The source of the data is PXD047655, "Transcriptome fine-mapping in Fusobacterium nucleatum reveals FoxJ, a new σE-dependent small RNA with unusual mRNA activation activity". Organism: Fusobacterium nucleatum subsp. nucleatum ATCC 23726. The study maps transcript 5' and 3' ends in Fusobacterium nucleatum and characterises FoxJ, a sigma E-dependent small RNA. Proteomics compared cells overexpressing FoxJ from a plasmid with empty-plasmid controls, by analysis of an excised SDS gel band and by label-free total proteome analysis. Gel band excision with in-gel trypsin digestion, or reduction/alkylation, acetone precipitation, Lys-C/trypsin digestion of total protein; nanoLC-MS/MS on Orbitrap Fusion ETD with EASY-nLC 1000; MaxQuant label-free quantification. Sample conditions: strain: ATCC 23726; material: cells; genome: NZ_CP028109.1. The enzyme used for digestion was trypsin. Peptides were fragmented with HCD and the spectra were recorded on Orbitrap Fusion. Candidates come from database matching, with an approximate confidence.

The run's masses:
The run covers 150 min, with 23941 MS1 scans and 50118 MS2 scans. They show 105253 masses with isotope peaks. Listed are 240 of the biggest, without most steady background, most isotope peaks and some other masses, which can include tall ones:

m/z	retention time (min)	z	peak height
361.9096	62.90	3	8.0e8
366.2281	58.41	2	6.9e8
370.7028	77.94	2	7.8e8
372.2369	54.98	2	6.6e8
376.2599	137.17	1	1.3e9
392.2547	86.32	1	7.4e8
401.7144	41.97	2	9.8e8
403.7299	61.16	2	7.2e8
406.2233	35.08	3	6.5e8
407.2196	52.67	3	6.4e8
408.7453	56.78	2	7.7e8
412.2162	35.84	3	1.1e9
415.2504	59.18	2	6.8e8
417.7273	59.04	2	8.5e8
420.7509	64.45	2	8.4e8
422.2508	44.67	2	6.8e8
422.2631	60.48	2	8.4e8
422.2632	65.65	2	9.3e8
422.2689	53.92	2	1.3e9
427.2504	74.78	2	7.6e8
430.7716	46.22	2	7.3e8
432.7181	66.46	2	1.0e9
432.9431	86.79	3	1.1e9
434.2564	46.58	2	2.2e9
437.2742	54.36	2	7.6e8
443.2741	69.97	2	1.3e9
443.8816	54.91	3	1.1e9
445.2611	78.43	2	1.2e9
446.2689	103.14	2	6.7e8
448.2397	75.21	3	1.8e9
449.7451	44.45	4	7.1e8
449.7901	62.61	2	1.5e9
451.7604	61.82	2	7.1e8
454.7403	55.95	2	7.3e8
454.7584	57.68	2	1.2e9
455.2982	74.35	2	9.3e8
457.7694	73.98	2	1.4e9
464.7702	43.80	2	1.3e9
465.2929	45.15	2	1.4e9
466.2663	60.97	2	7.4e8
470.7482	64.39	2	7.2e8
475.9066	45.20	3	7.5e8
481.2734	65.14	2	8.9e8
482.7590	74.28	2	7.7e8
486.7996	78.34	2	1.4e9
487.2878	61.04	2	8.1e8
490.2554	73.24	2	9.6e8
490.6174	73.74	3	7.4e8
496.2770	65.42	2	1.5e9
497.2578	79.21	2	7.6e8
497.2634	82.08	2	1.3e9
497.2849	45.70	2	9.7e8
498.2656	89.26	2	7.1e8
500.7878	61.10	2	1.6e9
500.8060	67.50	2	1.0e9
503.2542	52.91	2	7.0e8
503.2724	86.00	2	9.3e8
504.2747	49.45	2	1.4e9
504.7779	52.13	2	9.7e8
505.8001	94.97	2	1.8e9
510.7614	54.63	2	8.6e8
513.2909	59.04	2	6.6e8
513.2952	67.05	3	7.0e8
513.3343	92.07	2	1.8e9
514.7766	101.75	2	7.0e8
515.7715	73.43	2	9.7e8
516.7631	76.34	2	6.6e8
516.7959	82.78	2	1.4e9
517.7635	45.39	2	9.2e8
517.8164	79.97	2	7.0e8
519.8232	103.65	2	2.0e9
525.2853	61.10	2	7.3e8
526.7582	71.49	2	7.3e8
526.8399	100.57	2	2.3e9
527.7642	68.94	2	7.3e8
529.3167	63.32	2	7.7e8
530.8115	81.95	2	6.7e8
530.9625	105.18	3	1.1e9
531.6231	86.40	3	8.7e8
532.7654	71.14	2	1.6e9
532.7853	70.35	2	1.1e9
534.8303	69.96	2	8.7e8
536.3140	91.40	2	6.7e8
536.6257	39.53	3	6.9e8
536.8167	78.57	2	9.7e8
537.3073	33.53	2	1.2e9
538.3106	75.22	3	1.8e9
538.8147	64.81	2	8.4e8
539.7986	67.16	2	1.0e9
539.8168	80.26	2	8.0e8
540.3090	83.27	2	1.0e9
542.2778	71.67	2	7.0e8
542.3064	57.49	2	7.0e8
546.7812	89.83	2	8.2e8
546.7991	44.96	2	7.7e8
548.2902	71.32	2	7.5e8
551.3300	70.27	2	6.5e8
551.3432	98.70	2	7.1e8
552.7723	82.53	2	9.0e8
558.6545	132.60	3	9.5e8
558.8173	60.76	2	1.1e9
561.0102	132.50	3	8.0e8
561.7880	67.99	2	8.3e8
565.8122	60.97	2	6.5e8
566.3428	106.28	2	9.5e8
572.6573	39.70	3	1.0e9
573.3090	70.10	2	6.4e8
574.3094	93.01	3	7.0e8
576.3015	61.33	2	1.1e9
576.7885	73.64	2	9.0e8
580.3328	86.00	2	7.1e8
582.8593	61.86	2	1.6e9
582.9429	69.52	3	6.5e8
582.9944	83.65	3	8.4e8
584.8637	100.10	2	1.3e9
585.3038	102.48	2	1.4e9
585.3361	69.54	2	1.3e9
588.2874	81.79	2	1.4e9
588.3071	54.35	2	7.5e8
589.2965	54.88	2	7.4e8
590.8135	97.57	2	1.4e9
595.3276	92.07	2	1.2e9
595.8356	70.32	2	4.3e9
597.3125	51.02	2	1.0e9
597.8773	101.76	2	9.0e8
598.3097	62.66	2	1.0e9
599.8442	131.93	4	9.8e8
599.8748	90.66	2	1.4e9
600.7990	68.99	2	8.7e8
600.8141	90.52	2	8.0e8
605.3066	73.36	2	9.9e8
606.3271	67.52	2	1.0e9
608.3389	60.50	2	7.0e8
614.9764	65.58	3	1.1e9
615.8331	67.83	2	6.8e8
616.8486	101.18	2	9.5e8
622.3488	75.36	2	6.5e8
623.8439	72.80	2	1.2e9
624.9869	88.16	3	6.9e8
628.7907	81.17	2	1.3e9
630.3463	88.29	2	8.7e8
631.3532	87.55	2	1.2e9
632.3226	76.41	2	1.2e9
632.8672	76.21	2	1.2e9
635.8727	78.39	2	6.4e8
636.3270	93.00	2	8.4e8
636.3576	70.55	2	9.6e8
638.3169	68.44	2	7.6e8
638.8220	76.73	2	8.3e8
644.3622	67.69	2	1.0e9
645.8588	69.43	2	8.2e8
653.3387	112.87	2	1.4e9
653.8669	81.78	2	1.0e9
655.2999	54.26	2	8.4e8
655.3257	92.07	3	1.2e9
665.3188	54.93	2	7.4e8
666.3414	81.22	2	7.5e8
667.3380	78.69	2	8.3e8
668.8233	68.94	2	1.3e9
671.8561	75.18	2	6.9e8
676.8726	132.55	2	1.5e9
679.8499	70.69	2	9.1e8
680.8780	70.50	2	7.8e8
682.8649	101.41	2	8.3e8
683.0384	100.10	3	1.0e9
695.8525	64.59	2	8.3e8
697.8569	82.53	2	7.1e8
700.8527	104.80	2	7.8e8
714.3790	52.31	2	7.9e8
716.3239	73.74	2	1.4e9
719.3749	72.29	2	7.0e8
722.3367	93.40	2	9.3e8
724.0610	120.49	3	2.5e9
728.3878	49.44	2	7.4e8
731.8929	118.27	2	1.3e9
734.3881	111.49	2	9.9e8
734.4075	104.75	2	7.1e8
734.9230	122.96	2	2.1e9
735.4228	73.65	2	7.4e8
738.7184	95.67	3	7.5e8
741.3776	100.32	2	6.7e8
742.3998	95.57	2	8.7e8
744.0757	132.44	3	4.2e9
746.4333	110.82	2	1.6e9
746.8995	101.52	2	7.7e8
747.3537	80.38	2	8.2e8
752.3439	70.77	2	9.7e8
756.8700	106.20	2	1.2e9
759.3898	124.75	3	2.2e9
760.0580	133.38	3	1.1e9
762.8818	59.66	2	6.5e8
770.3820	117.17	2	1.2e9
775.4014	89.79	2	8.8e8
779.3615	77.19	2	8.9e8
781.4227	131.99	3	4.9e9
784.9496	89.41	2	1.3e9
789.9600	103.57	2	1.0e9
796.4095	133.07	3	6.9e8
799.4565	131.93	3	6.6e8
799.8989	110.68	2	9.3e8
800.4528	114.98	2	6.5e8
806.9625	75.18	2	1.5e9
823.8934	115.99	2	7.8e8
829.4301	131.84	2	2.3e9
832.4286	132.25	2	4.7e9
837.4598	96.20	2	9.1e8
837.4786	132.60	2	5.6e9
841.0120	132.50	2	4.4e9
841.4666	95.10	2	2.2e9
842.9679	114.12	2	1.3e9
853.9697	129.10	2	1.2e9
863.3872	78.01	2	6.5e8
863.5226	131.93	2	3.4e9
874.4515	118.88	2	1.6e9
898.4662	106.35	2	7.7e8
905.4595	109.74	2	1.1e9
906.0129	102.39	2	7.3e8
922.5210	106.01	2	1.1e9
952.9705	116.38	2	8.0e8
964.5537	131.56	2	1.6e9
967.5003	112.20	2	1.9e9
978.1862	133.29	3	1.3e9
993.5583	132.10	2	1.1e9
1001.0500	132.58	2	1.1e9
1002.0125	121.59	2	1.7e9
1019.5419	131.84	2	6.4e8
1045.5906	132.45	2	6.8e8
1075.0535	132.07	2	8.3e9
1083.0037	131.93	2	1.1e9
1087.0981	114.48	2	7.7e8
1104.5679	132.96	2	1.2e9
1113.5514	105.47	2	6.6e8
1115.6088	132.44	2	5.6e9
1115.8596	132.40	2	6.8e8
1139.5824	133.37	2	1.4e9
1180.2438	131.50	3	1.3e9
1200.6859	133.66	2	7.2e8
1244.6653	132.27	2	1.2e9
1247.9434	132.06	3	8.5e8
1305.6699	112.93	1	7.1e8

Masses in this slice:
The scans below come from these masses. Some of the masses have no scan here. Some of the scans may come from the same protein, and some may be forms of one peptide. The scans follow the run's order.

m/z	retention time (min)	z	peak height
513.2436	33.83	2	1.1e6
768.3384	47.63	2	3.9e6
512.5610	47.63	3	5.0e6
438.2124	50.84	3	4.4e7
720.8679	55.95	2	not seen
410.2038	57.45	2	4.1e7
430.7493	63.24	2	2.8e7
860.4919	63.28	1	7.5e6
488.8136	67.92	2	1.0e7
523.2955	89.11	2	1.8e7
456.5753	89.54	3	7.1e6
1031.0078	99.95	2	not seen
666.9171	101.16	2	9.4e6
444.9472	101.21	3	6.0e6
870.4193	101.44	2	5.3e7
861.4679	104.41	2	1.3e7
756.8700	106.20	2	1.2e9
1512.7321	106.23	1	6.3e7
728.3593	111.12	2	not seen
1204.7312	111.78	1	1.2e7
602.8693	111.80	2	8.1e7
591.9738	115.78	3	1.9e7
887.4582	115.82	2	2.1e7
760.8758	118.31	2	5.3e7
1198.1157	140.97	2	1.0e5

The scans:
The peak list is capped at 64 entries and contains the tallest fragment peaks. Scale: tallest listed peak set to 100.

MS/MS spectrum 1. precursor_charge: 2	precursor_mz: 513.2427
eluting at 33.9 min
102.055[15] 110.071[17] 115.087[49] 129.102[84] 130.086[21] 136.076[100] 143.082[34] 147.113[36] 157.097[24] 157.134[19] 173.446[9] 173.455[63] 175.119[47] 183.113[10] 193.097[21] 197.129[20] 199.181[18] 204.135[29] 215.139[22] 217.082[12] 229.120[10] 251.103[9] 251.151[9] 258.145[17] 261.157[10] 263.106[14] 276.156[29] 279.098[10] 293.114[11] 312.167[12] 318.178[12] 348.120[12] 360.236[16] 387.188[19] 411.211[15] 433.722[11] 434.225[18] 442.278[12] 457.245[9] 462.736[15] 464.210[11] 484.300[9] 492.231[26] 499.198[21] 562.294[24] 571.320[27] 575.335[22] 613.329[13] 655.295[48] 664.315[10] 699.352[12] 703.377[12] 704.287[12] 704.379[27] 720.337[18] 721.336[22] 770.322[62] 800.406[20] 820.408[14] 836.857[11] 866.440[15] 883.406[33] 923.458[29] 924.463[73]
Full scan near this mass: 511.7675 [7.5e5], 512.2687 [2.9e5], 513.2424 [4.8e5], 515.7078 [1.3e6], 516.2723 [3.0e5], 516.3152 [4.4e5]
Fragment matches: 147.113 is y1 +K | 276.156 is y2 +E | 492.231 is y4 +SE | 655.295 is y5 +Y | 770.322 is y6 +D | 883.406 is y7 +L | 143.082 is b2 +AA | 129.102 is y1-H2O | 130.086 is y1-NH3 | 258.145 is y2-H2O | 387.188 is y3-H2O | 115.087 is a2 | 102.055 is imm(E) | 136.076 is imm(Y)
Proposed sequence: AALDYSEEK, probability 99%
Protein: Pyruvate synthase (nifJ, D5RD18)

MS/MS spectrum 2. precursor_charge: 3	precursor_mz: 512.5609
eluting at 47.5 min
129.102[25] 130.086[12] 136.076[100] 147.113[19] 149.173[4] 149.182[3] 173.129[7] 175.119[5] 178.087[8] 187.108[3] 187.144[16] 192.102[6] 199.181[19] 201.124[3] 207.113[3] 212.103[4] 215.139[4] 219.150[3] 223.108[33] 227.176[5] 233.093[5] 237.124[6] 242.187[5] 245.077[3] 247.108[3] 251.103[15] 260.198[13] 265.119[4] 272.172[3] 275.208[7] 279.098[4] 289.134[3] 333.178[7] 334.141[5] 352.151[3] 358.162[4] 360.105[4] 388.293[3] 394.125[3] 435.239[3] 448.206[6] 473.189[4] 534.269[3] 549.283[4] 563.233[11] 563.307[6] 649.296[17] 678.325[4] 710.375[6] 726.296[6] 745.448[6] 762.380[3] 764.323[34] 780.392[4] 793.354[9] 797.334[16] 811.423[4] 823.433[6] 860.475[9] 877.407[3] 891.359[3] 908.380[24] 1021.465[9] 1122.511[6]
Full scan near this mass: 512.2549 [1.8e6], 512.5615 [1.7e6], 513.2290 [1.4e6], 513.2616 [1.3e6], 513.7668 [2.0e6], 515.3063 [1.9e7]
Fragment matches: 147.113 is y1 +K | 275.208 is y2 +K | 435.239 is y3 +C[Carbamidomethyl] | 549.283 is y4 +N | 678.325 is y5 +E | 793.354 is y6 +D | 908.380 is y7 +D | 1021.465 is y8 +I | 1122.511 is y9 +T | 251.103 is b2 +YS | 129.102 is y1-H2O | 130.086 is y1-NH3 | 891.359 is y7-NH3 | 233.093 is b2-H2O | 223.108 is a2 | 187.144 is internal TI-CO | 215.139 is internal TI | 237.124 is internal YT-CO | 245.077 is internal DE | 247.108 is internal YT-H2O | 265.119 is internal YT | 289.134 is internal C[Carbamidomethyl]K | 334.141 is internal SYT-H2O | 352.151 is internal SYT | 360.105 is internal DDE | 473.189 is internal IDDE | 136.076 is imm(Y)
Proposed sequence: YSYTIDDENC[Carbamidomethyl]KK, probability 99%
Protein: Nitroreductase family protein (HMPREF0397_0979, D5RCP4)

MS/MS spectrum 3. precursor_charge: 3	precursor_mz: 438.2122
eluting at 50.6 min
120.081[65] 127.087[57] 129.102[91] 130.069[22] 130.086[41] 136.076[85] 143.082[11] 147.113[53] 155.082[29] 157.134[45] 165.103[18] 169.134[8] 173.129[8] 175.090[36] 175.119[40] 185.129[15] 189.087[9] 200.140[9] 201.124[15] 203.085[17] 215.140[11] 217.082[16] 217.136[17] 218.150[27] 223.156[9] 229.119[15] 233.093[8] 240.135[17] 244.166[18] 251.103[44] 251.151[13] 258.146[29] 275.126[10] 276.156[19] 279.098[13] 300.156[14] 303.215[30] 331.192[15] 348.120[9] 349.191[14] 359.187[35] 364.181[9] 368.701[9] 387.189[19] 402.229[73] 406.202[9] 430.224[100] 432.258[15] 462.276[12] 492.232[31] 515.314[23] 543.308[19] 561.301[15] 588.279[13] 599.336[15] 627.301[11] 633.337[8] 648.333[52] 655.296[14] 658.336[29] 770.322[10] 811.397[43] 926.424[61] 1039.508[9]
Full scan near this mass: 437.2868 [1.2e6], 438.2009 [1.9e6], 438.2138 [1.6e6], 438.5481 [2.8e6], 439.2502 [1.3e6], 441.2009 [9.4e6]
Against scan 1, this peptide measures about 287.14 Da heavier. Shared peaks include that scan's y1, y2, y4, y5 and y6. Moved by the same mass: that scan's b2 to 430.224 (b4 here).
Fragment matches: 147.113 is y1 +K | 276.156 is y2 +E | 492.232 is y4 +SE | 655.296 is y5 +Y | 770.322 is y6 +D | 359.187 is b3 +RMA | 430.224 is b4 +A | 543.308 is b5 +L | 658.336 is b6 +D | 129.102 is y1-H2O | 130.086 is y1-NH3 | 258.146 is y2-H2O | 130.069 is y2-NH3++ | 387.189 is y3-H2O | 331.192 is a3 | 402.229 is a4 | 515.314 is a5 | 300.156 is internal ALD | 136.076 is imm(Y)
Proposed sequence: RMAALDYSEEK, probability 99%
Protein: Pyruvate synthase (nifJ, D5RD18)

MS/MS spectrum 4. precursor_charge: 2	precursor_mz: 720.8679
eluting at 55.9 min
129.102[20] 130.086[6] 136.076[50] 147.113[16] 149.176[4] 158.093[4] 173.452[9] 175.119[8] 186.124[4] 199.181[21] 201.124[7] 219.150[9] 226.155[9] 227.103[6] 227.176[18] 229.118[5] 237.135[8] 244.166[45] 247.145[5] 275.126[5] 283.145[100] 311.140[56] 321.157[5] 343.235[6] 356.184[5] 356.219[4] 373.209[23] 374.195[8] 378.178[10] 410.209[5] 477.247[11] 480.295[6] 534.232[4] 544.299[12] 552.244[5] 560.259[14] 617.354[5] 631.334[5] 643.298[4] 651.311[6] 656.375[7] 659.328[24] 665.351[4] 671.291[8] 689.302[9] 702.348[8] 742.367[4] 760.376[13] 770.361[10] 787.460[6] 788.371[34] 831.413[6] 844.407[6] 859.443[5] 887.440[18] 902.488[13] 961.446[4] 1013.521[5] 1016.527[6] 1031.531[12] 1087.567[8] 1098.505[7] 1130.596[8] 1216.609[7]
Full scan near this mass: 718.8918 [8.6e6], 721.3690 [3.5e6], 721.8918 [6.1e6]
Fragment matches: 147.113 is y1 +K | 244.166 is y2 +P | 343.235 is y3 +V | 480.295 is y4 +H | 617.354 is y5 +H | 787.460 is y7 +GI | 902.488 is y8 +N[Deamidated] | 1031.531 is y9 +E | 1130.596 is y10 +V | 311.140 is b2 +YF | 410.209 is b3 +V | 961.446 is b8 | 1098.505 is b9 +H | 129.102 is y1-H2O | 130.086 is y1-NH3 | 226.155 is y2-H2O | 1013.521 is y9-H2O | 283.145 is a2 | 201.124 is internal VE-CO | 219.150 is internal FV-CO | 229.118 is internal VE | 237.135 is internal HV | 247.145 is internal FV | 275.126 is internal HH | 374.195 is internal HHV | 136.076 is imm(Y)
Proposed sequence: YFVEN[Deamidated]GIHHVPK, probability 99%
Protein: Nitroreductase family protein (HMPREF0397_0979, D5RCP4)

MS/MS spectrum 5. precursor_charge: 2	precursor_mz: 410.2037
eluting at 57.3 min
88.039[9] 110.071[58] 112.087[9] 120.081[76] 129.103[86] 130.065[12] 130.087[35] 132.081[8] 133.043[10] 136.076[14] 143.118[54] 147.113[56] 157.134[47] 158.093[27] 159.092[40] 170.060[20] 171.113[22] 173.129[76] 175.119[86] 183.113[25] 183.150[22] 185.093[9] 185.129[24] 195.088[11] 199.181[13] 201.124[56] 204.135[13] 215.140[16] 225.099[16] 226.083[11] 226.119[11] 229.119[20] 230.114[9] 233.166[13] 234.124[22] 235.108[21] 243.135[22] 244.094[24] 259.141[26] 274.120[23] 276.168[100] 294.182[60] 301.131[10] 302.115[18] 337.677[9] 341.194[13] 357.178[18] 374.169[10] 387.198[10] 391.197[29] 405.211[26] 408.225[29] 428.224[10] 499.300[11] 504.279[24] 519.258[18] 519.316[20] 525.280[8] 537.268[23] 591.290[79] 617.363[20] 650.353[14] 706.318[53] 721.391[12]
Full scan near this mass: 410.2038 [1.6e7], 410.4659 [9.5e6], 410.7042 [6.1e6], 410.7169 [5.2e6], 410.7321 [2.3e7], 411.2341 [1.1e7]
Fragment matches: no ion series assigned
Proposed sequence: no confident match

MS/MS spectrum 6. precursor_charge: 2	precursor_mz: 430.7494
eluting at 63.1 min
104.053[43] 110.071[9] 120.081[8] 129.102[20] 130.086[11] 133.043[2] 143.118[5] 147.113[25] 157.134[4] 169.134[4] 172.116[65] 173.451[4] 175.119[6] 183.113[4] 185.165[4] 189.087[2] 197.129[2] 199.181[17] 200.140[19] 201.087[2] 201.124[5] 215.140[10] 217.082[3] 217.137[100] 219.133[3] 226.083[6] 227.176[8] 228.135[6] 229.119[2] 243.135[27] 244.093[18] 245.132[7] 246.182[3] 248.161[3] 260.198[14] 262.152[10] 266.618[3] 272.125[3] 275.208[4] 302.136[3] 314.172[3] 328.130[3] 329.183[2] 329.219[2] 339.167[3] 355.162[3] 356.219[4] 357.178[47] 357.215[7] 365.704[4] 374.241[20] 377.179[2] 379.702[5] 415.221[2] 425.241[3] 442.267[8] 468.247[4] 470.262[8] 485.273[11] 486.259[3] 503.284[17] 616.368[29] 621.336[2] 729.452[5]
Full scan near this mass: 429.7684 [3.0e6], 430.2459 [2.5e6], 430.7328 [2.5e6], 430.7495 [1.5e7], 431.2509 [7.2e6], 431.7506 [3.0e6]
Fragment matches: 147.113 is y1 +K | 260.198 is y2 +I | 374.241 is y3 +N | 503.284 is y4 +E | 616.368 is y5 +I | 729.452 is y6 +I | 245.132 is b2 +MI | 129.102 is y1-H2O | 130.086 is y1-NH3 | 357.215 is y3-NH3 | 485.273 is y4-H2O | 486.259 is y4-NH3 | 217.137 is a2 | 199.181 is internal II-CO | 200.140 is internal NI-CO | 215.140 is internal IE-CO | 226.083 is internal EN-H2O | 227.176 is internal II | 228.135 is internal NI | 243.135 is internal IE | 244.093 is internal EN | 339.167 is internal IEN-H2O | 356.219 is internal IIE | 357.178 is internal IEN | 470.262 is internal IIEN | 104.053 is imm(M)
Proposed sequence: MIIENIK, probability 98%
Protein: Nitroreductase family protein (HMPREF0397_0979, D5RCP4)

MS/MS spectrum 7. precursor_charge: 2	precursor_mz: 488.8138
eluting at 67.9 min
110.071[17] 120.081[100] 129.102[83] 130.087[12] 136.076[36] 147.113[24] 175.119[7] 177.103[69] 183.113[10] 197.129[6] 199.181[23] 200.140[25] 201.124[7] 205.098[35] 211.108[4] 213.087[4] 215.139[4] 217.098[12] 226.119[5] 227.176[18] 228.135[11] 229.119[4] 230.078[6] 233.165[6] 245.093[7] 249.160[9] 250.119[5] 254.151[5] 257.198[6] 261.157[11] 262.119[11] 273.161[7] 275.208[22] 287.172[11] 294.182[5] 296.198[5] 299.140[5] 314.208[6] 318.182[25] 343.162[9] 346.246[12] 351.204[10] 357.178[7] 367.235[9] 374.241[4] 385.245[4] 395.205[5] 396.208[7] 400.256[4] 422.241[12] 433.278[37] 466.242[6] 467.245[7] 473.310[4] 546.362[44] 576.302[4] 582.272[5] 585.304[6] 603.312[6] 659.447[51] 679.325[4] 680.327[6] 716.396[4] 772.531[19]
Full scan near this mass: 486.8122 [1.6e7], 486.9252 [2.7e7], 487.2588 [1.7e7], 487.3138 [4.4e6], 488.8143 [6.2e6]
Fragment matches: 147.113 is y1 +K | 275.208 is y2 +K | 346.246 is y3 +A | 433.278 is y4 +S | 546.362 is y5 +I | 659.447 is y6 +L | 772.531 is y7 +I | 205.098 is b2 +GF | 318.182 is b3 +I | 129.102 is y1-H2O | 130.087 is y1-NH3 | 257.198 is y2-H2O | 177.103 is a2 | 183.113 is internal IS-H2O | 199.181 is internal IL-CO | 200.140 is internal AK | 201.124 is internal IS | 227.176 is internal IL | 287.172 is internal SAK | 296.198 is internal LIS-H2O | 314.208 is internal LIS | 385.245 is internal LISA | 400.256 is internal ISAK | 120.081 is imm(F)
Proposed sequence: GFILISAKK, probability 99%
Protein: Nitroreductase family protein (HMPREF0397_0979, D5RCP4)

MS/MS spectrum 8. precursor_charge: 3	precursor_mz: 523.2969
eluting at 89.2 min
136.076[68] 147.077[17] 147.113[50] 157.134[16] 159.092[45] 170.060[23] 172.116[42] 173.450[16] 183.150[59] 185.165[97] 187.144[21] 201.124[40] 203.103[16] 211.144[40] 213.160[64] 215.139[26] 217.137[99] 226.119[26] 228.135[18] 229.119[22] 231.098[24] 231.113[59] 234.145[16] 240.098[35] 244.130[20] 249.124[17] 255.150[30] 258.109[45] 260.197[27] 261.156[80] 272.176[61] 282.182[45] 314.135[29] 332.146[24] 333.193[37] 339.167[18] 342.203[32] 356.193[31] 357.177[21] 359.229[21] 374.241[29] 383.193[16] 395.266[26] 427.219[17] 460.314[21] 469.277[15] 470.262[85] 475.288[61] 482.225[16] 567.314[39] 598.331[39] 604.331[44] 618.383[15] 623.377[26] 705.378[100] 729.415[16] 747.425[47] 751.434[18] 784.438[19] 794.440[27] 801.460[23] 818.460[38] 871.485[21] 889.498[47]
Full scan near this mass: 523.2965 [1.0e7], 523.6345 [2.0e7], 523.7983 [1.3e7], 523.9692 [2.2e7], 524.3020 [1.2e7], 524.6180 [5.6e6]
Fragment matches: no ion series assigned
Proposed sequence: none found

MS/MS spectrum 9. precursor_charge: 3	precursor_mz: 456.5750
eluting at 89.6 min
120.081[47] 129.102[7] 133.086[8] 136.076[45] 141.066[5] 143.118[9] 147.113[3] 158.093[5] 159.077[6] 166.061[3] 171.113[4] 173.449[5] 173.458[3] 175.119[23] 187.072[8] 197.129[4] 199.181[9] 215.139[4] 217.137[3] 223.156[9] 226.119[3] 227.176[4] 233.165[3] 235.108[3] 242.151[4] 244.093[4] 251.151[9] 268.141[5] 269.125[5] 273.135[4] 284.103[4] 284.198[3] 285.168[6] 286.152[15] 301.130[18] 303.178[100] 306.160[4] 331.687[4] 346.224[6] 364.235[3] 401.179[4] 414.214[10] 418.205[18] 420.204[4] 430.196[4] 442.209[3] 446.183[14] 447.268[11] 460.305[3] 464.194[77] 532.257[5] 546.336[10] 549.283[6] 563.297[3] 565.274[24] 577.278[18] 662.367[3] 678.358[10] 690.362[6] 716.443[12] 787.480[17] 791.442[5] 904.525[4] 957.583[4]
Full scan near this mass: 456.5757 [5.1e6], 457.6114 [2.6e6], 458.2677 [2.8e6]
Fragment matches: 175.119 is y1 +R | 303.178 is y2 +Q | 418.205 is y3 +D | 565.274 is y4 +F | 678.358 is y5 +L | 791.442 is y6 +I | 904.525 is y7 +I | 464.194 is b3 +YYH | 577.278 is b4 +I | 690.362 is b5 +I | 158.093 is y1-NH3 | 285.168 is y2-H2O | 286.152 is y2-NH3 | 401.179 is y3-NH3 | 446.183 is b3-H2O | 549.283 is a4 | 662.367 is a5 | 199.181 is internal II-CO | 223.156 is internal HI-CO | 227.176 is internal II | 244.093 is internal DQ | 251.151 is internal HI | 273.135 is internal YH-CO | 301.130 is internal YH | 364.235 is internal HII | 414.214 is internal YHI | 120.081 is imm(F) | 136.076 is imm(Y)
Proposed sequence: YYHIILFDQR, probability 95%; YHYIILFDQR, probability 5%
Protein: Proline iminopeptidase (pip, D5RBI7)

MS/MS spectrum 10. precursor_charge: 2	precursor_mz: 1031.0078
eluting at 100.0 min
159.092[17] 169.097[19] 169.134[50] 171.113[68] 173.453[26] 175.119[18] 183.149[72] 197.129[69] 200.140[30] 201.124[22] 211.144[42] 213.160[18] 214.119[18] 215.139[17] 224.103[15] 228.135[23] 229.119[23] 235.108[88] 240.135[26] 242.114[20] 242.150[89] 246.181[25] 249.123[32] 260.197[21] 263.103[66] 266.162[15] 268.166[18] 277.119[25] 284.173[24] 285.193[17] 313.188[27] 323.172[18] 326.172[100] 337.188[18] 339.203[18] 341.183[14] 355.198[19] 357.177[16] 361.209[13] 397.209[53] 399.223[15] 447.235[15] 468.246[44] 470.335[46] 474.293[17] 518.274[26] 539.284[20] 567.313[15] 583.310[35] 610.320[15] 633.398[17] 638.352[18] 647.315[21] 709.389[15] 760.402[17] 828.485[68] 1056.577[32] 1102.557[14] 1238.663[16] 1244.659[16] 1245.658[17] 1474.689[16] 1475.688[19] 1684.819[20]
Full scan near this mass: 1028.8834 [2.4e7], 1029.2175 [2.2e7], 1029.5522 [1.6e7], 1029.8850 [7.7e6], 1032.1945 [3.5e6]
Fragment matches: 284.173 is y2 +HK | 447.235 is y3 +Y | 518.274 is y4 +A | 647.315 is y5 +E | 760.402 is y6 +L | 1102.557 is y9 +DNL | 1474.689 is y12 +DEQ | 1684.819 is y14 +PI | 263.103 is b2 +DF | 266.162 is y2-H2O | 235.108 is a2 | 1475.688 is y12 13C
Proposed sequence: DFIPIDEQDNLLEAYHK selected as M+1, probability 98%
Protein: Proline iminopeptidase (pip, D5RBI7)

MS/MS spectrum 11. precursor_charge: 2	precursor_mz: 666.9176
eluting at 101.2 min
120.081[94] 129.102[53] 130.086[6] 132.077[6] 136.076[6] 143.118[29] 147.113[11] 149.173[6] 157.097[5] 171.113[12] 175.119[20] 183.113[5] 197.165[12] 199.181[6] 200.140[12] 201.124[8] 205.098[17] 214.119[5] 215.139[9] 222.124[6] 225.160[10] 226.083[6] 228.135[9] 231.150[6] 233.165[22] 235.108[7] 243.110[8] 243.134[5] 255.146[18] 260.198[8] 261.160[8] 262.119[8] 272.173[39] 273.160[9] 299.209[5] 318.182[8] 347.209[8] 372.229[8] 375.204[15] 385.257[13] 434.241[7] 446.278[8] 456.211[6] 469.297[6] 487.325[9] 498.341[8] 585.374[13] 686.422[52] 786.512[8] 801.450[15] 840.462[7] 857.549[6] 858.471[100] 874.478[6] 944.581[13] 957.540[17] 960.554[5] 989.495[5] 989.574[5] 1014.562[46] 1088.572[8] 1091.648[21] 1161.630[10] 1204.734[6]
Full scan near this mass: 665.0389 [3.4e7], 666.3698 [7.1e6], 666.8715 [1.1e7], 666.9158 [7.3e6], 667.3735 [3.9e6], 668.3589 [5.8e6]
Fragment matches: 147.113 is y1 +K | 260.198 is y2 +L | 487.325 is y5 +GGL | 786.512 is y8 +VSL | 857.549 is y9 +A | 944.581 is y10 +S | 1091.648 is y11 +F | 1204.734 is y12 +L | 960.554 is b10 | 129.102 is y1-H2O | 130.086 is y1-NH3 | 225.160 is b2-NH3 | 372.229 is b3-NH3 | 228.135 is internal LGG | 120.081 is imm(F)
Proposed sequence: KLFSAVSLGGLLK, probability 99%
Protein: Nitroreductase family protein (HMPREF0397_0979, D5RCP4)
Probable co-eluting peptide: GLFGVGDTSIIPR (2+), giving 171.113 is b2 | 175.119 is y1 | 272.173 is y2 | 318.182 is b3 | 375.204 is b4 | 385.257 is y3 | 498.341 is y4 | 585.374 is y5 | 686.422 is y6 | 801.450 is y7 | 858.471 is y8 | 957.540 is y9 | 1014.562 is y10 | 1161.630 is y11

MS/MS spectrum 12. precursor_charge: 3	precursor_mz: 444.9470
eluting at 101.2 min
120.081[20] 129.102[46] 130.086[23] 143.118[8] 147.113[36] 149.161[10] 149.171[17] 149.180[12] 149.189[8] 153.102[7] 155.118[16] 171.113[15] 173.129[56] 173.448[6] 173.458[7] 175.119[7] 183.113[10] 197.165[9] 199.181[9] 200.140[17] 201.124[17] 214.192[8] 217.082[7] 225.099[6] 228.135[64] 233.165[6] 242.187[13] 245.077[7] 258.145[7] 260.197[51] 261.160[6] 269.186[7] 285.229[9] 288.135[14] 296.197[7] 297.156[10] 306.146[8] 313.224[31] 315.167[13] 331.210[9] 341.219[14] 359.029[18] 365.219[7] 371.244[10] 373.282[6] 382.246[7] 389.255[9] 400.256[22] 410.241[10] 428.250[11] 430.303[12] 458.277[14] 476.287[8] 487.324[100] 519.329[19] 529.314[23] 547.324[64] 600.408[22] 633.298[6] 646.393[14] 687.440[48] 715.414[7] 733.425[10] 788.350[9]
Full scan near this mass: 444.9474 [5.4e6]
The same neutral mass as scan 11, in a different charge state and at about the same time. Recurring here: that scan's y1, y2 and y5.
Fragment matches: 147.113 is y1 +K | 260.197 is y2 +L | 373.282 is y3 +L | 430.303 is y4 +G | 487.324 is y5 +G | 600.408 is y6 +L | 687.440 is y7 +S | 242.187 is b2 +KL | 389.255 is b3 +F | 476.287 is b4 +S | 547.324 is b5 +A | 646.393 is b6 +V | 733.425 is b7 +S | 129.102 is y1-H2O | 130.086 is y1-NH3 | 371.244 is b3-H2O | 458.277 is b4-H2O | 529.314 is b5-H2O | 715.414 is b7-H2O | 214.192 is a2 | 519.329 is a5 | 143.118 is internal AV-CO | 171.113 is internal AV | 173.129 is internal SL-CO | 183.113 is internal SL-H2O | 201.124 is internal SL | 228.135 is internal LGG | 233.165 is internal LF-CO | 258.145 is internal SAV | 261.160 is internal LF | 288.135 is internal FSA-H2O | 306.146 is internal FSA | 315.167 is internal SLGG | 341.219 is internal LGGL | 120.081 is imm(F)
Proposed sequence: KLFSAVSLGGLLK, probability 99%
Protein: Nitroreductase family protein (HMPREF0397_0979, D5RCP4)

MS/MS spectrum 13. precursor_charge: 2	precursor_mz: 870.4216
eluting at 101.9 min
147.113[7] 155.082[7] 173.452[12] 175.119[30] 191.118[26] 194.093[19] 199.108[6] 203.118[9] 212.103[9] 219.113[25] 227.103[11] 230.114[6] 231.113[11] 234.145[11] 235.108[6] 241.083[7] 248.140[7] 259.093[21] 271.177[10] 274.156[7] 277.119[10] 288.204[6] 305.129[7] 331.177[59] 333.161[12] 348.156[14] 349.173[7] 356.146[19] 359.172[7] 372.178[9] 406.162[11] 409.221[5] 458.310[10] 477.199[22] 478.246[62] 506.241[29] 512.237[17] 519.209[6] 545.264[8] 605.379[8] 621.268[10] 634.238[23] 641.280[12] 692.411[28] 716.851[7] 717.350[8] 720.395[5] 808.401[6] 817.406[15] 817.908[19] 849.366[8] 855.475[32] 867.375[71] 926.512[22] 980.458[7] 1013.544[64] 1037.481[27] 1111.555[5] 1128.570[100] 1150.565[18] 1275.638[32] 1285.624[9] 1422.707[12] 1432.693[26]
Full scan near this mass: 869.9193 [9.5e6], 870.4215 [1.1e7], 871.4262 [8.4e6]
Fragment matches: 147.113 is y1 +K | 234.145 is y2 +S | 349.173 is y3 +D | 512.237 is y4 +Y | 641.280 is y5 +E | 867.375 is y7 +PE | 980.458 is y8 +L | 1037.481 is y9 +G | 1150.565 is y10 +L | 219.113 is b2 +AF | 348.156 is b3 +E | 477.199 is b4 +E | 849.366 is y7-H2O | 191.118 is a2 | 356.146 is internal PEE | 372.178 is internal EEI | 406.162 is internal FEE | 519.209 is internal PEEY | 634.238 is internal PEEYD
Proposed sequence: AFEEILGLPEEYDSK, probability 99%
Protein: Nitroreductase family protein (HMPREF0397_0979, D5RCP4)

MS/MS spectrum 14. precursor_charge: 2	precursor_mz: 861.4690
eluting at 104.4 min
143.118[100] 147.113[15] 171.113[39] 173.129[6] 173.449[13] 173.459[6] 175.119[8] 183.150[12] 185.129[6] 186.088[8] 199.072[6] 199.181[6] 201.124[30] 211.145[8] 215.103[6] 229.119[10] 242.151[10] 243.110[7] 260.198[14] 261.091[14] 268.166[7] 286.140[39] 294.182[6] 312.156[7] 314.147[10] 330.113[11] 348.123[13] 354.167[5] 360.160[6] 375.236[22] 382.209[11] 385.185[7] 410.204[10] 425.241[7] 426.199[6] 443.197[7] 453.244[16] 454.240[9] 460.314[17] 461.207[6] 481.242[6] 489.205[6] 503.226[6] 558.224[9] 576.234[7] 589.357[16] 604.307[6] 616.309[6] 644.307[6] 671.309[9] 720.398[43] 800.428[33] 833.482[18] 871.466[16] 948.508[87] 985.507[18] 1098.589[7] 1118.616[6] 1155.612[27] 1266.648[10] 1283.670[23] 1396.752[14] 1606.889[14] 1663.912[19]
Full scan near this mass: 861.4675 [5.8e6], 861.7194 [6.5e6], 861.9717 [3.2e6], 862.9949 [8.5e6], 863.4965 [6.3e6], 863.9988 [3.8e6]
Fragment matches: no ion series assigned
Proposed sequence: none found

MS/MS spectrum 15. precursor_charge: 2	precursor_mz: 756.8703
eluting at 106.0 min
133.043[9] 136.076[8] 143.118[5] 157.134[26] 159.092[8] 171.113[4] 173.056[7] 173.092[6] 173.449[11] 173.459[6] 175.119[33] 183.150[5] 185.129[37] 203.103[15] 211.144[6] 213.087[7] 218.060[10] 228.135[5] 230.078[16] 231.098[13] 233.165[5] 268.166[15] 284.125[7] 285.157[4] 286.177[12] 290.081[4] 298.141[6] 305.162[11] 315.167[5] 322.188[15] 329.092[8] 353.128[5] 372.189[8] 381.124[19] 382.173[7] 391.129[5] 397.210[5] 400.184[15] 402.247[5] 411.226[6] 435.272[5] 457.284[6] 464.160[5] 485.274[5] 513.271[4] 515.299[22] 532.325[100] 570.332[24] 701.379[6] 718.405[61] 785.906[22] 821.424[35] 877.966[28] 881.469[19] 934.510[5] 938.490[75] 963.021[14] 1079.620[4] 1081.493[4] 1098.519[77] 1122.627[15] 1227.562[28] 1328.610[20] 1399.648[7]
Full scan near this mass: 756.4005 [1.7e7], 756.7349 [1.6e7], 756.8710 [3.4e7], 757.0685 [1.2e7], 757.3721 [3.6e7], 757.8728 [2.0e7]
Fragment matches: 175.119 is y1 +R | 322.188 is y2 +F | 435.272 is y3 +I | 532.325 is y4 +P | 718.405 is y5 +W | 881.469 is y6 +Y | 938.490 is y7 +G | 1098.519 is y8 +C[Carbamidomethyl] | 1227.562 is y9 +E | 1328.610 is y10 +T | 1399.648 is y11 +A | 185.129 is b2 +LA | 286.177 is b3 +T | 305.162 is y2-NH3 | 515.299 is y4-NH3 | 701.379 is y5-NH3 | 1081.493 is y8-NH3 | 268.166 is b3-H2O | 397.210 is b4-H2O | 157.134 is a2 | 173.092 is internal AT | 183.150 is internal PI-CO | 203.103 is internal TE-CO | 211.144 is internal PI | 213.087 is internal TE-H2O | 218.060 is internal C[Carbamidomethyl]G | 231.098 is internal TE | 290.081 is internal EC[Carbamidomethyl] | 381.124 is internal C[Carbamidomethyl]GY | 391.129 is internal TEC[Carbamidomethyl] | 133.043 is imm(C(cam)) | 136.076 is imm(Y) | 159.092 is imm(W)
Proposed sequence: LATEC[Carbamidomethyl]GYWPIFR, probability 99%
Protein: Pyruvate synthase (nifJ, D5RD18)
Probable co-eluting peptide: DGGLGIIAGGGMEPELLRENIR (3+), giving 173.056 is b2 | 230.078 is b3 | 400.184 is b5 | 402.247 is y3 | 513.271 is b6

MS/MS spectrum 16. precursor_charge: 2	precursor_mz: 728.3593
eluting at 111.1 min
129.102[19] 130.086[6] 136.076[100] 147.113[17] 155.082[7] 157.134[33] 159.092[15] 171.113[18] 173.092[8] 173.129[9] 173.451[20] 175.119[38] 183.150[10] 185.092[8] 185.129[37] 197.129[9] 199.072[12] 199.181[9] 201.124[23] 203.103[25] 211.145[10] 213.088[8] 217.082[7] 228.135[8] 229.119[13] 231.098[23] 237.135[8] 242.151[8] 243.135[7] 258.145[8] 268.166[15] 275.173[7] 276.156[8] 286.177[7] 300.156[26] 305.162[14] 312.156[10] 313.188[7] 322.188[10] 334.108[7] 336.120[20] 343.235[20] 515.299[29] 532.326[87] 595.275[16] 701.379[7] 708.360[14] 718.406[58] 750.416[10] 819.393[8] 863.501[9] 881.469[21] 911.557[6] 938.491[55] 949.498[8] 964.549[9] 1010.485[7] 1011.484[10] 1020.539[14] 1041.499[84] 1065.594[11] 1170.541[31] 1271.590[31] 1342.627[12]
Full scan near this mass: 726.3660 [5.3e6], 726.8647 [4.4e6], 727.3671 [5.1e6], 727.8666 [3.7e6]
Compared with scan 15, the neutral mass is about 57.02 Da lighter. Recurring here: scan 15's b2, b3, y1, y2, y4, y5, y6 and y7. Moved by the same mass: that scan's y8 to 1041.499, y9 to 1170.541, y10 to 1271.590, y11 to 1342.627.
Fragment matches: 175.119 is y1 +R | 322.188 is y2 +F | 532.326 is y4 +PI | 718.406 is y5 +W | 881.469 is y6 +Y | 938.491 is y7 +G | 1041.499 is y8 +C | 1170.541 is y9 +E | 1271.590 is y10 +T | 1342.627 is y11 +A | 185.129 is b2 +LA | 286.177 is b3 +T | 305.162 is y2-NH3 | 515.299 is y4-NH3 | 701.379 is y5-NH3 | 268.166 is b3-H2O | 157.134 is a2 | 155.082 is internal AT-H2O | 173.092 is internal AT | 183.150 is internal PI-CO | 203.103 is internal TE-CO | 211.145 is internal PI | 213.088 is internal TE-H2O | 231.098 is internal TE | 334.108 is internal TEC | 136.076 is imm(Y) | 159.092 is imm(W)
Proposed sequence: LATECGYWPIFR, probability 99%
Protein: Pyruvate synthase (nifJ, D5RD18)

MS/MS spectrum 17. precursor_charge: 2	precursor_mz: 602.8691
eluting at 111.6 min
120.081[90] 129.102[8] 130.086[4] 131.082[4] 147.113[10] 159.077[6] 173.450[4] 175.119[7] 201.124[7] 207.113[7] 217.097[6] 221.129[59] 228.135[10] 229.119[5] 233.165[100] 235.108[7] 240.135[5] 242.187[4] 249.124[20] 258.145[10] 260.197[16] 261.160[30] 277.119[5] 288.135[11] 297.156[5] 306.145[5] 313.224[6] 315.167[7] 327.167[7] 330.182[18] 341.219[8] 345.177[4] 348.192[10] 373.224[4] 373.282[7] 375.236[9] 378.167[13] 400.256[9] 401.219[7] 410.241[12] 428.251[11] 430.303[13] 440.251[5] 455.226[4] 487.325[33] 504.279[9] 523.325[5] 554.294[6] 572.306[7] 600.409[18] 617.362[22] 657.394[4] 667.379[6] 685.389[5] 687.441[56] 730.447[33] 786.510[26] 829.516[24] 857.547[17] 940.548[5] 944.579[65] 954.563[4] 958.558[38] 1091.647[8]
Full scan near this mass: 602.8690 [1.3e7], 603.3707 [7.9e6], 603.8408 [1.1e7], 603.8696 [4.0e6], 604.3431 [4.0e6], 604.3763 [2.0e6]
Compared with scan 12, the neutral mass is about 128.10 Da lighter. Recurring here: that scan's y1, y2, y3, y4, y5, y6 and y7. Shifted by that mass: scan 12's b3 to 261.160 (b2 here), b4 to 348.192 (b3 here).
Fragment matches: 147.113 is y1 +K | 260.197 is y2 +L | 373.282 is y3 +L | 430.303 is y4 +G | 487.325 is y5 +G | 600.409 is y6 +L | 687.441 is y7 +S | 786.510 is y8 +V | 857.547 is y9 +A | 944.579 is y10 +S | 1091.647 is y11 +F | 261.160 is b2 +LF | 348.192 is b3 +S | 129.102 is y1-H2O | 130.086 is y1-NH3 | 242.187 is y2-H2O | 330.182 is b3-H2O | 401.219 is b4-H2O | 233.165 is a2 | 131.082 is internal SA-CO | 159.077 is internal SA | 201.124 is internal SL | 207.113 is internal FS-CO | 217.097 is internal FS-H2O | 228.135 is internal LGG | 235.108 is internal FS | 240.135 is internal SAV-H2O | 258.145 is internal SAV | 288.135 is internal FSA-H2O | 306.145 is internal FSA | 315.167 is internal SLGG | 341.219 is internal LGGL | 345.177 is internal SAVS | 120.081 is imm(F)
Proposed sequence: LFSAVSLGGLLK, probability 99%
Protein: Nitroreductase family protein (HMPREF0397_0979, D5RCP4)

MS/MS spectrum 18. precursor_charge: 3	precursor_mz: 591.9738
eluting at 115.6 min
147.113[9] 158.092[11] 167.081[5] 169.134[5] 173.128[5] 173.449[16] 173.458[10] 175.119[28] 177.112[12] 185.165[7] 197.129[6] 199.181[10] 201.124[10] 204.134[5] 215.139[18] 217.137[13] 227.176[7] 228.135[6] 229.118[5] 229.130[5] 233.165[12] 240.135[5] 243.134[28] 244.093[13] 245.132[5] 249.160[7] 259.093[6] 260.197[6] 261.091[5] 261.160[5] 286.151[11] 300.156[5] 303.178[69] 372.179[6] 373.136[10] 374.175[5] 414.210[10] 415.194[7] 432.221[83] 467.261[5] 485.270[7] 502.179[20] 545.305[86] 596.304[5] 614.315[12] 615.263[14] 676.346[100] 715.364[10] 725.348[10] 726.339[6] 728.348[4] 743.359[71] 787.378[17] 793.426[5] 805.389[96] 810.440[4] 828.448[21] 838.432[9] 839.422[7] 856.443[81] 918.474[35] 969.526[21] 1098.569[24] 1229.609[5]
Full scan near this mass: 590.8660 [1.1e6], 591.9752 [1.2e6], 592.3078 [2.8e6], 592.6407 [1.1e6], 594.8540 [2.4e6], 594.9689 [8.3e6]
Fragment matches: 175.119 is y1 +R | 303.178 is y3 +GA | 432.221 is y4 +E | 545.305 is y5 +L | 676.346 is y6 +M | 805.389 is y7 +E | 918.474 is y8 +L | 485.270 is b4 | 614.315 is b5 +E | 743.359 is b6 +E | 372.179 is b6++ | 856.443 is b7 +I | 969.526 is b8 +L | 1098.569 is b9 +E | 1229.609 is b10 +M | 158.092 is y1-NH3 | 229.130 is y2-NH3 | 286.151 is y3-NH3 | 414.210 is y4-H2O | 415.194 is y4-NH3 | 787.378 is y7-H2O | 467.261 is b4-H2O | 596.304 is b5-H2O | 725.348 is b6-H2O | 838.432 is b7-H2O | 839.422 is b7-NH3 | 715.364 is a6 | 828.448 is a7 | 199.181 is internal IL-CO | 215.139 is internal EI-CO | 217.137 is internal ML-CO | 227.176 is internal IL | 228.135 is internal IN | 243.134 is internal EI | 244.093 is internal NE | 245.132 is internal ML | 259.093 is internal EE | 261.091 is internal EM | 300.156 is internal LEG | 373.136 is internal NEE | 374.175 is internal LEM | 502.179 is internal NEEE
Proposed sequence: KINEEEILEMLEGAR, probability 99%
Protein: Nitroreductase family protein (HMPREF0397_0979, D5RCP4)

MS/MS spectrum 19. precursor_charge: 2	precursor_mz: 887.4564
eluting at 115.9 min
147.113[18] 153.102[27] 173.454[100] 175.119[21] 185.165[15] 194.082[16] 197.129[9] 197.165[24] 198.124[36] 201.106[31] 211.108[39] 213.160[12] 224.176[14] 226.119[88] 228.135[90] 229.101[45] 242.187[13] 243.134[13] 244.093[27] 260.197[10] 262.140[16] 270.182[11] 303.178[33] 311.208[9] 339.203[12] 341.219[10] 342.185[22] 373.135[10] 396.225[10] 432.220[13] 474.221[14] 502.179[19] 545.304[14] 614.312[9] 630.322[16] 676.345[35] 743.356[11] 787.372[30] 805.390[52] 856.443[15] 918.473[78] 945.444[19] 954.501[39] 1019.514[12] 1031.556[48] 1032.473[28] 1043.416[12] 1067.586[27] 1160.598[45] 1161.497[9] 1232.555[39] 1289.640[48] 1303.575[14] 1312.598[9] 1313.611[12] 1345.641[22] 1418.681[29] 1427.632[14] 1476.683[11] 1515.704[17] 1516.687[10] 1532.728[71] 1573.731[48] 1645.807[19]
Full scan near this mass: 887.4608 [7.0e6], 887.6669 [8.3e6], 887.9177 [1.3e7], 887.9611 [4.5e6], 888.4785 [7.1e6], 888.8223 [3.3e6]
The same neutral mass as scan 18, in a different charge state and at about the same time. Recurring here: that scan's b7, y1, y3, y4, y5, y6, y7 and y8.
Fragment matches: 175.119 is y1 +R | 303.178 is y3 +GA | 432.220 is y4 +E | 545.304 is y5 +L | 676.345 is y6 +M | 805.390 is y7 +E | 918.473 is y8 +L | 1031.556 is y9 +I | 1160.598 is y10 +E | 1289.640 is y11 +E | 1418.681 is y12 +E | 1532.728 is y13 +N | 1645.807 is y14 +I | 242.187 is b2 +KI | 614.312 is b5 +NEE | 743.356 is b6 +E | 856.443 is b7 +I | 787.372 is y7-H2O | 1515.704 is y13-NH3 | 224.176 is b2-H2O | 339.203 is b3-NH3 | 373.135 is internal NEE | 502.179 is internal NEEE
Proposed sequence: KINEEEILEMLEGAR, probability 99%
Protein: Nitroreductase family protein (HMPREF0397_0979, D5RCP4)

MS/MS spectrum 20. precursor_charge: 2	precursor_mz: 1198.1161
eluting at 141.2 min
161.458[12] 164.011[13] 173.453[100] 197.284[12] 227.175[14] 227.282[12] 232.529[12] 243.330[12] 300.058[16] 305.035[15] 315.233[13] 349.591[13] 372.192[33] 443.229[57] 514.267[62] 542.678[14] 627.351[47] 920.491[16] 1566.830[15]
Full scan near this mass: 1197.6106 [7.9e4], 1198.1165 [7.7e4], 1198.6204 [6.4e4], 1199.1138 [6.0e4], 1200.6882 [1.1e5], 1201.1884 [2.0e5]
Fragment matches: no ion series assigned
Proposed sequence: none found

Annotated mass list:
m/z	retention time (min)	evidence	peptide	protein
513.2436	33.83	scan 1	AALDYSEEK	nifJ
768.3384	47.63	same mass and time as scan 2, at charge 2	YSYTIDDENC[Carbamidomethyl]KK	Nitroreductase family protein (D5RCP4)
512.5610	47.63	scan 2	YSYTIDDENC[Carbamidomethyl]KK	Nitroreductase family protein (D5RCP4)
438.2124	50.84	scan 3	RMAALDYSEEK	nifJ
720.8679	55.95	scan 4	YFVEN[Deamidated]GIHHVPK	Nitroreductase family protein (D5RCP4)
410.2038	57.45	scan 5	unknown	-
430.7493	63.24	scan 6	MIIENIK	Nitroreductase family protein (D5RCP4)
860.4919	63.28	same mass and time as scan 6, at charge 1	MIIENIK	Nitroreductase family protein (D5RCP4)
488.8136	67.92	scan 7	GFILISAKK	Nitroreductase family protein (D5RCP4)
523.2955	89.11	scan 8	unknown	-
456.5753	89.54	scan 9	YYHIILFDQR	pip
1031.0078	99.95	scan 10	DFIPIDEQDNLLEAYHK selected as M+1	pip
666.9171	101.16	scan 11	KLFSAVSLGGLLK	Nitroreductase family protein (D5RCP4)
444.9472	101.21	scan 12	KLFSAVSLGGLLK	Nitroreductase family protein (D5RCP4)
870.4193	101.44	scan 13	AFEEILGLPEEYDSK	Nitroreductase family protein (D5RCP4)
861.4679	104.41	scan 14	unknown	-
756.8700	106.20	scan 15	LATEC[Carbamidomethyl]GYWPIFR	nifJ
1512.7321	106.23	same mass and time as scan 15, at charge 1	LATEC[Carbamidomethyl]GYWPIFR	nifJ
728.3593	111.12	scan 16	LATECGYWPIFR	nifJ
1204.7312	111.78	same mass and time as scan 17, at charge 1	LFSAVSLGGLLK	Nitroreductase family protein (D5RCP4)
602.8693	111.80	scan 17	LFSAVSLGGLLK	Nitroreductase family protein (D5RCP4)
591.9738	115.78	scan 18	KINEEEILEMLEGAR	Nitroreductase family protein (D5RCP4)
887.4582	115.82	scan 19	KINEEEILEMLEGAR	Nitroreductase family protein (D5RCP4)
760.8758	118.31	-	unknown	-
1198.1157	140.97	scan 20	unknown	-

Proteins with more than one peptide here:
- Scans 1, 3, 15 and 16: 3 peptides of Pyruvate synthase (nifJ, D5RD18). These scans cover residues 1098-1109 and 1175-1185 of its 1188 residues.
- Scans 2, 4, 6, 7, 11, 12, 13, 17, 18 and 19: 8 peptides of Nitroreductase family protein (HMPREF0397_0979, D5RCP4). These scans cover residues 1-7, 19-33, 46-69, 82-90, 131-145 and 170-181 of its 192 residues.
- Scans 9 and 10: 2 peptides of Proline iminopeptidase (pip, D5RBI7). These scans cover residues 40-49 and 144-160 of its 297 residues.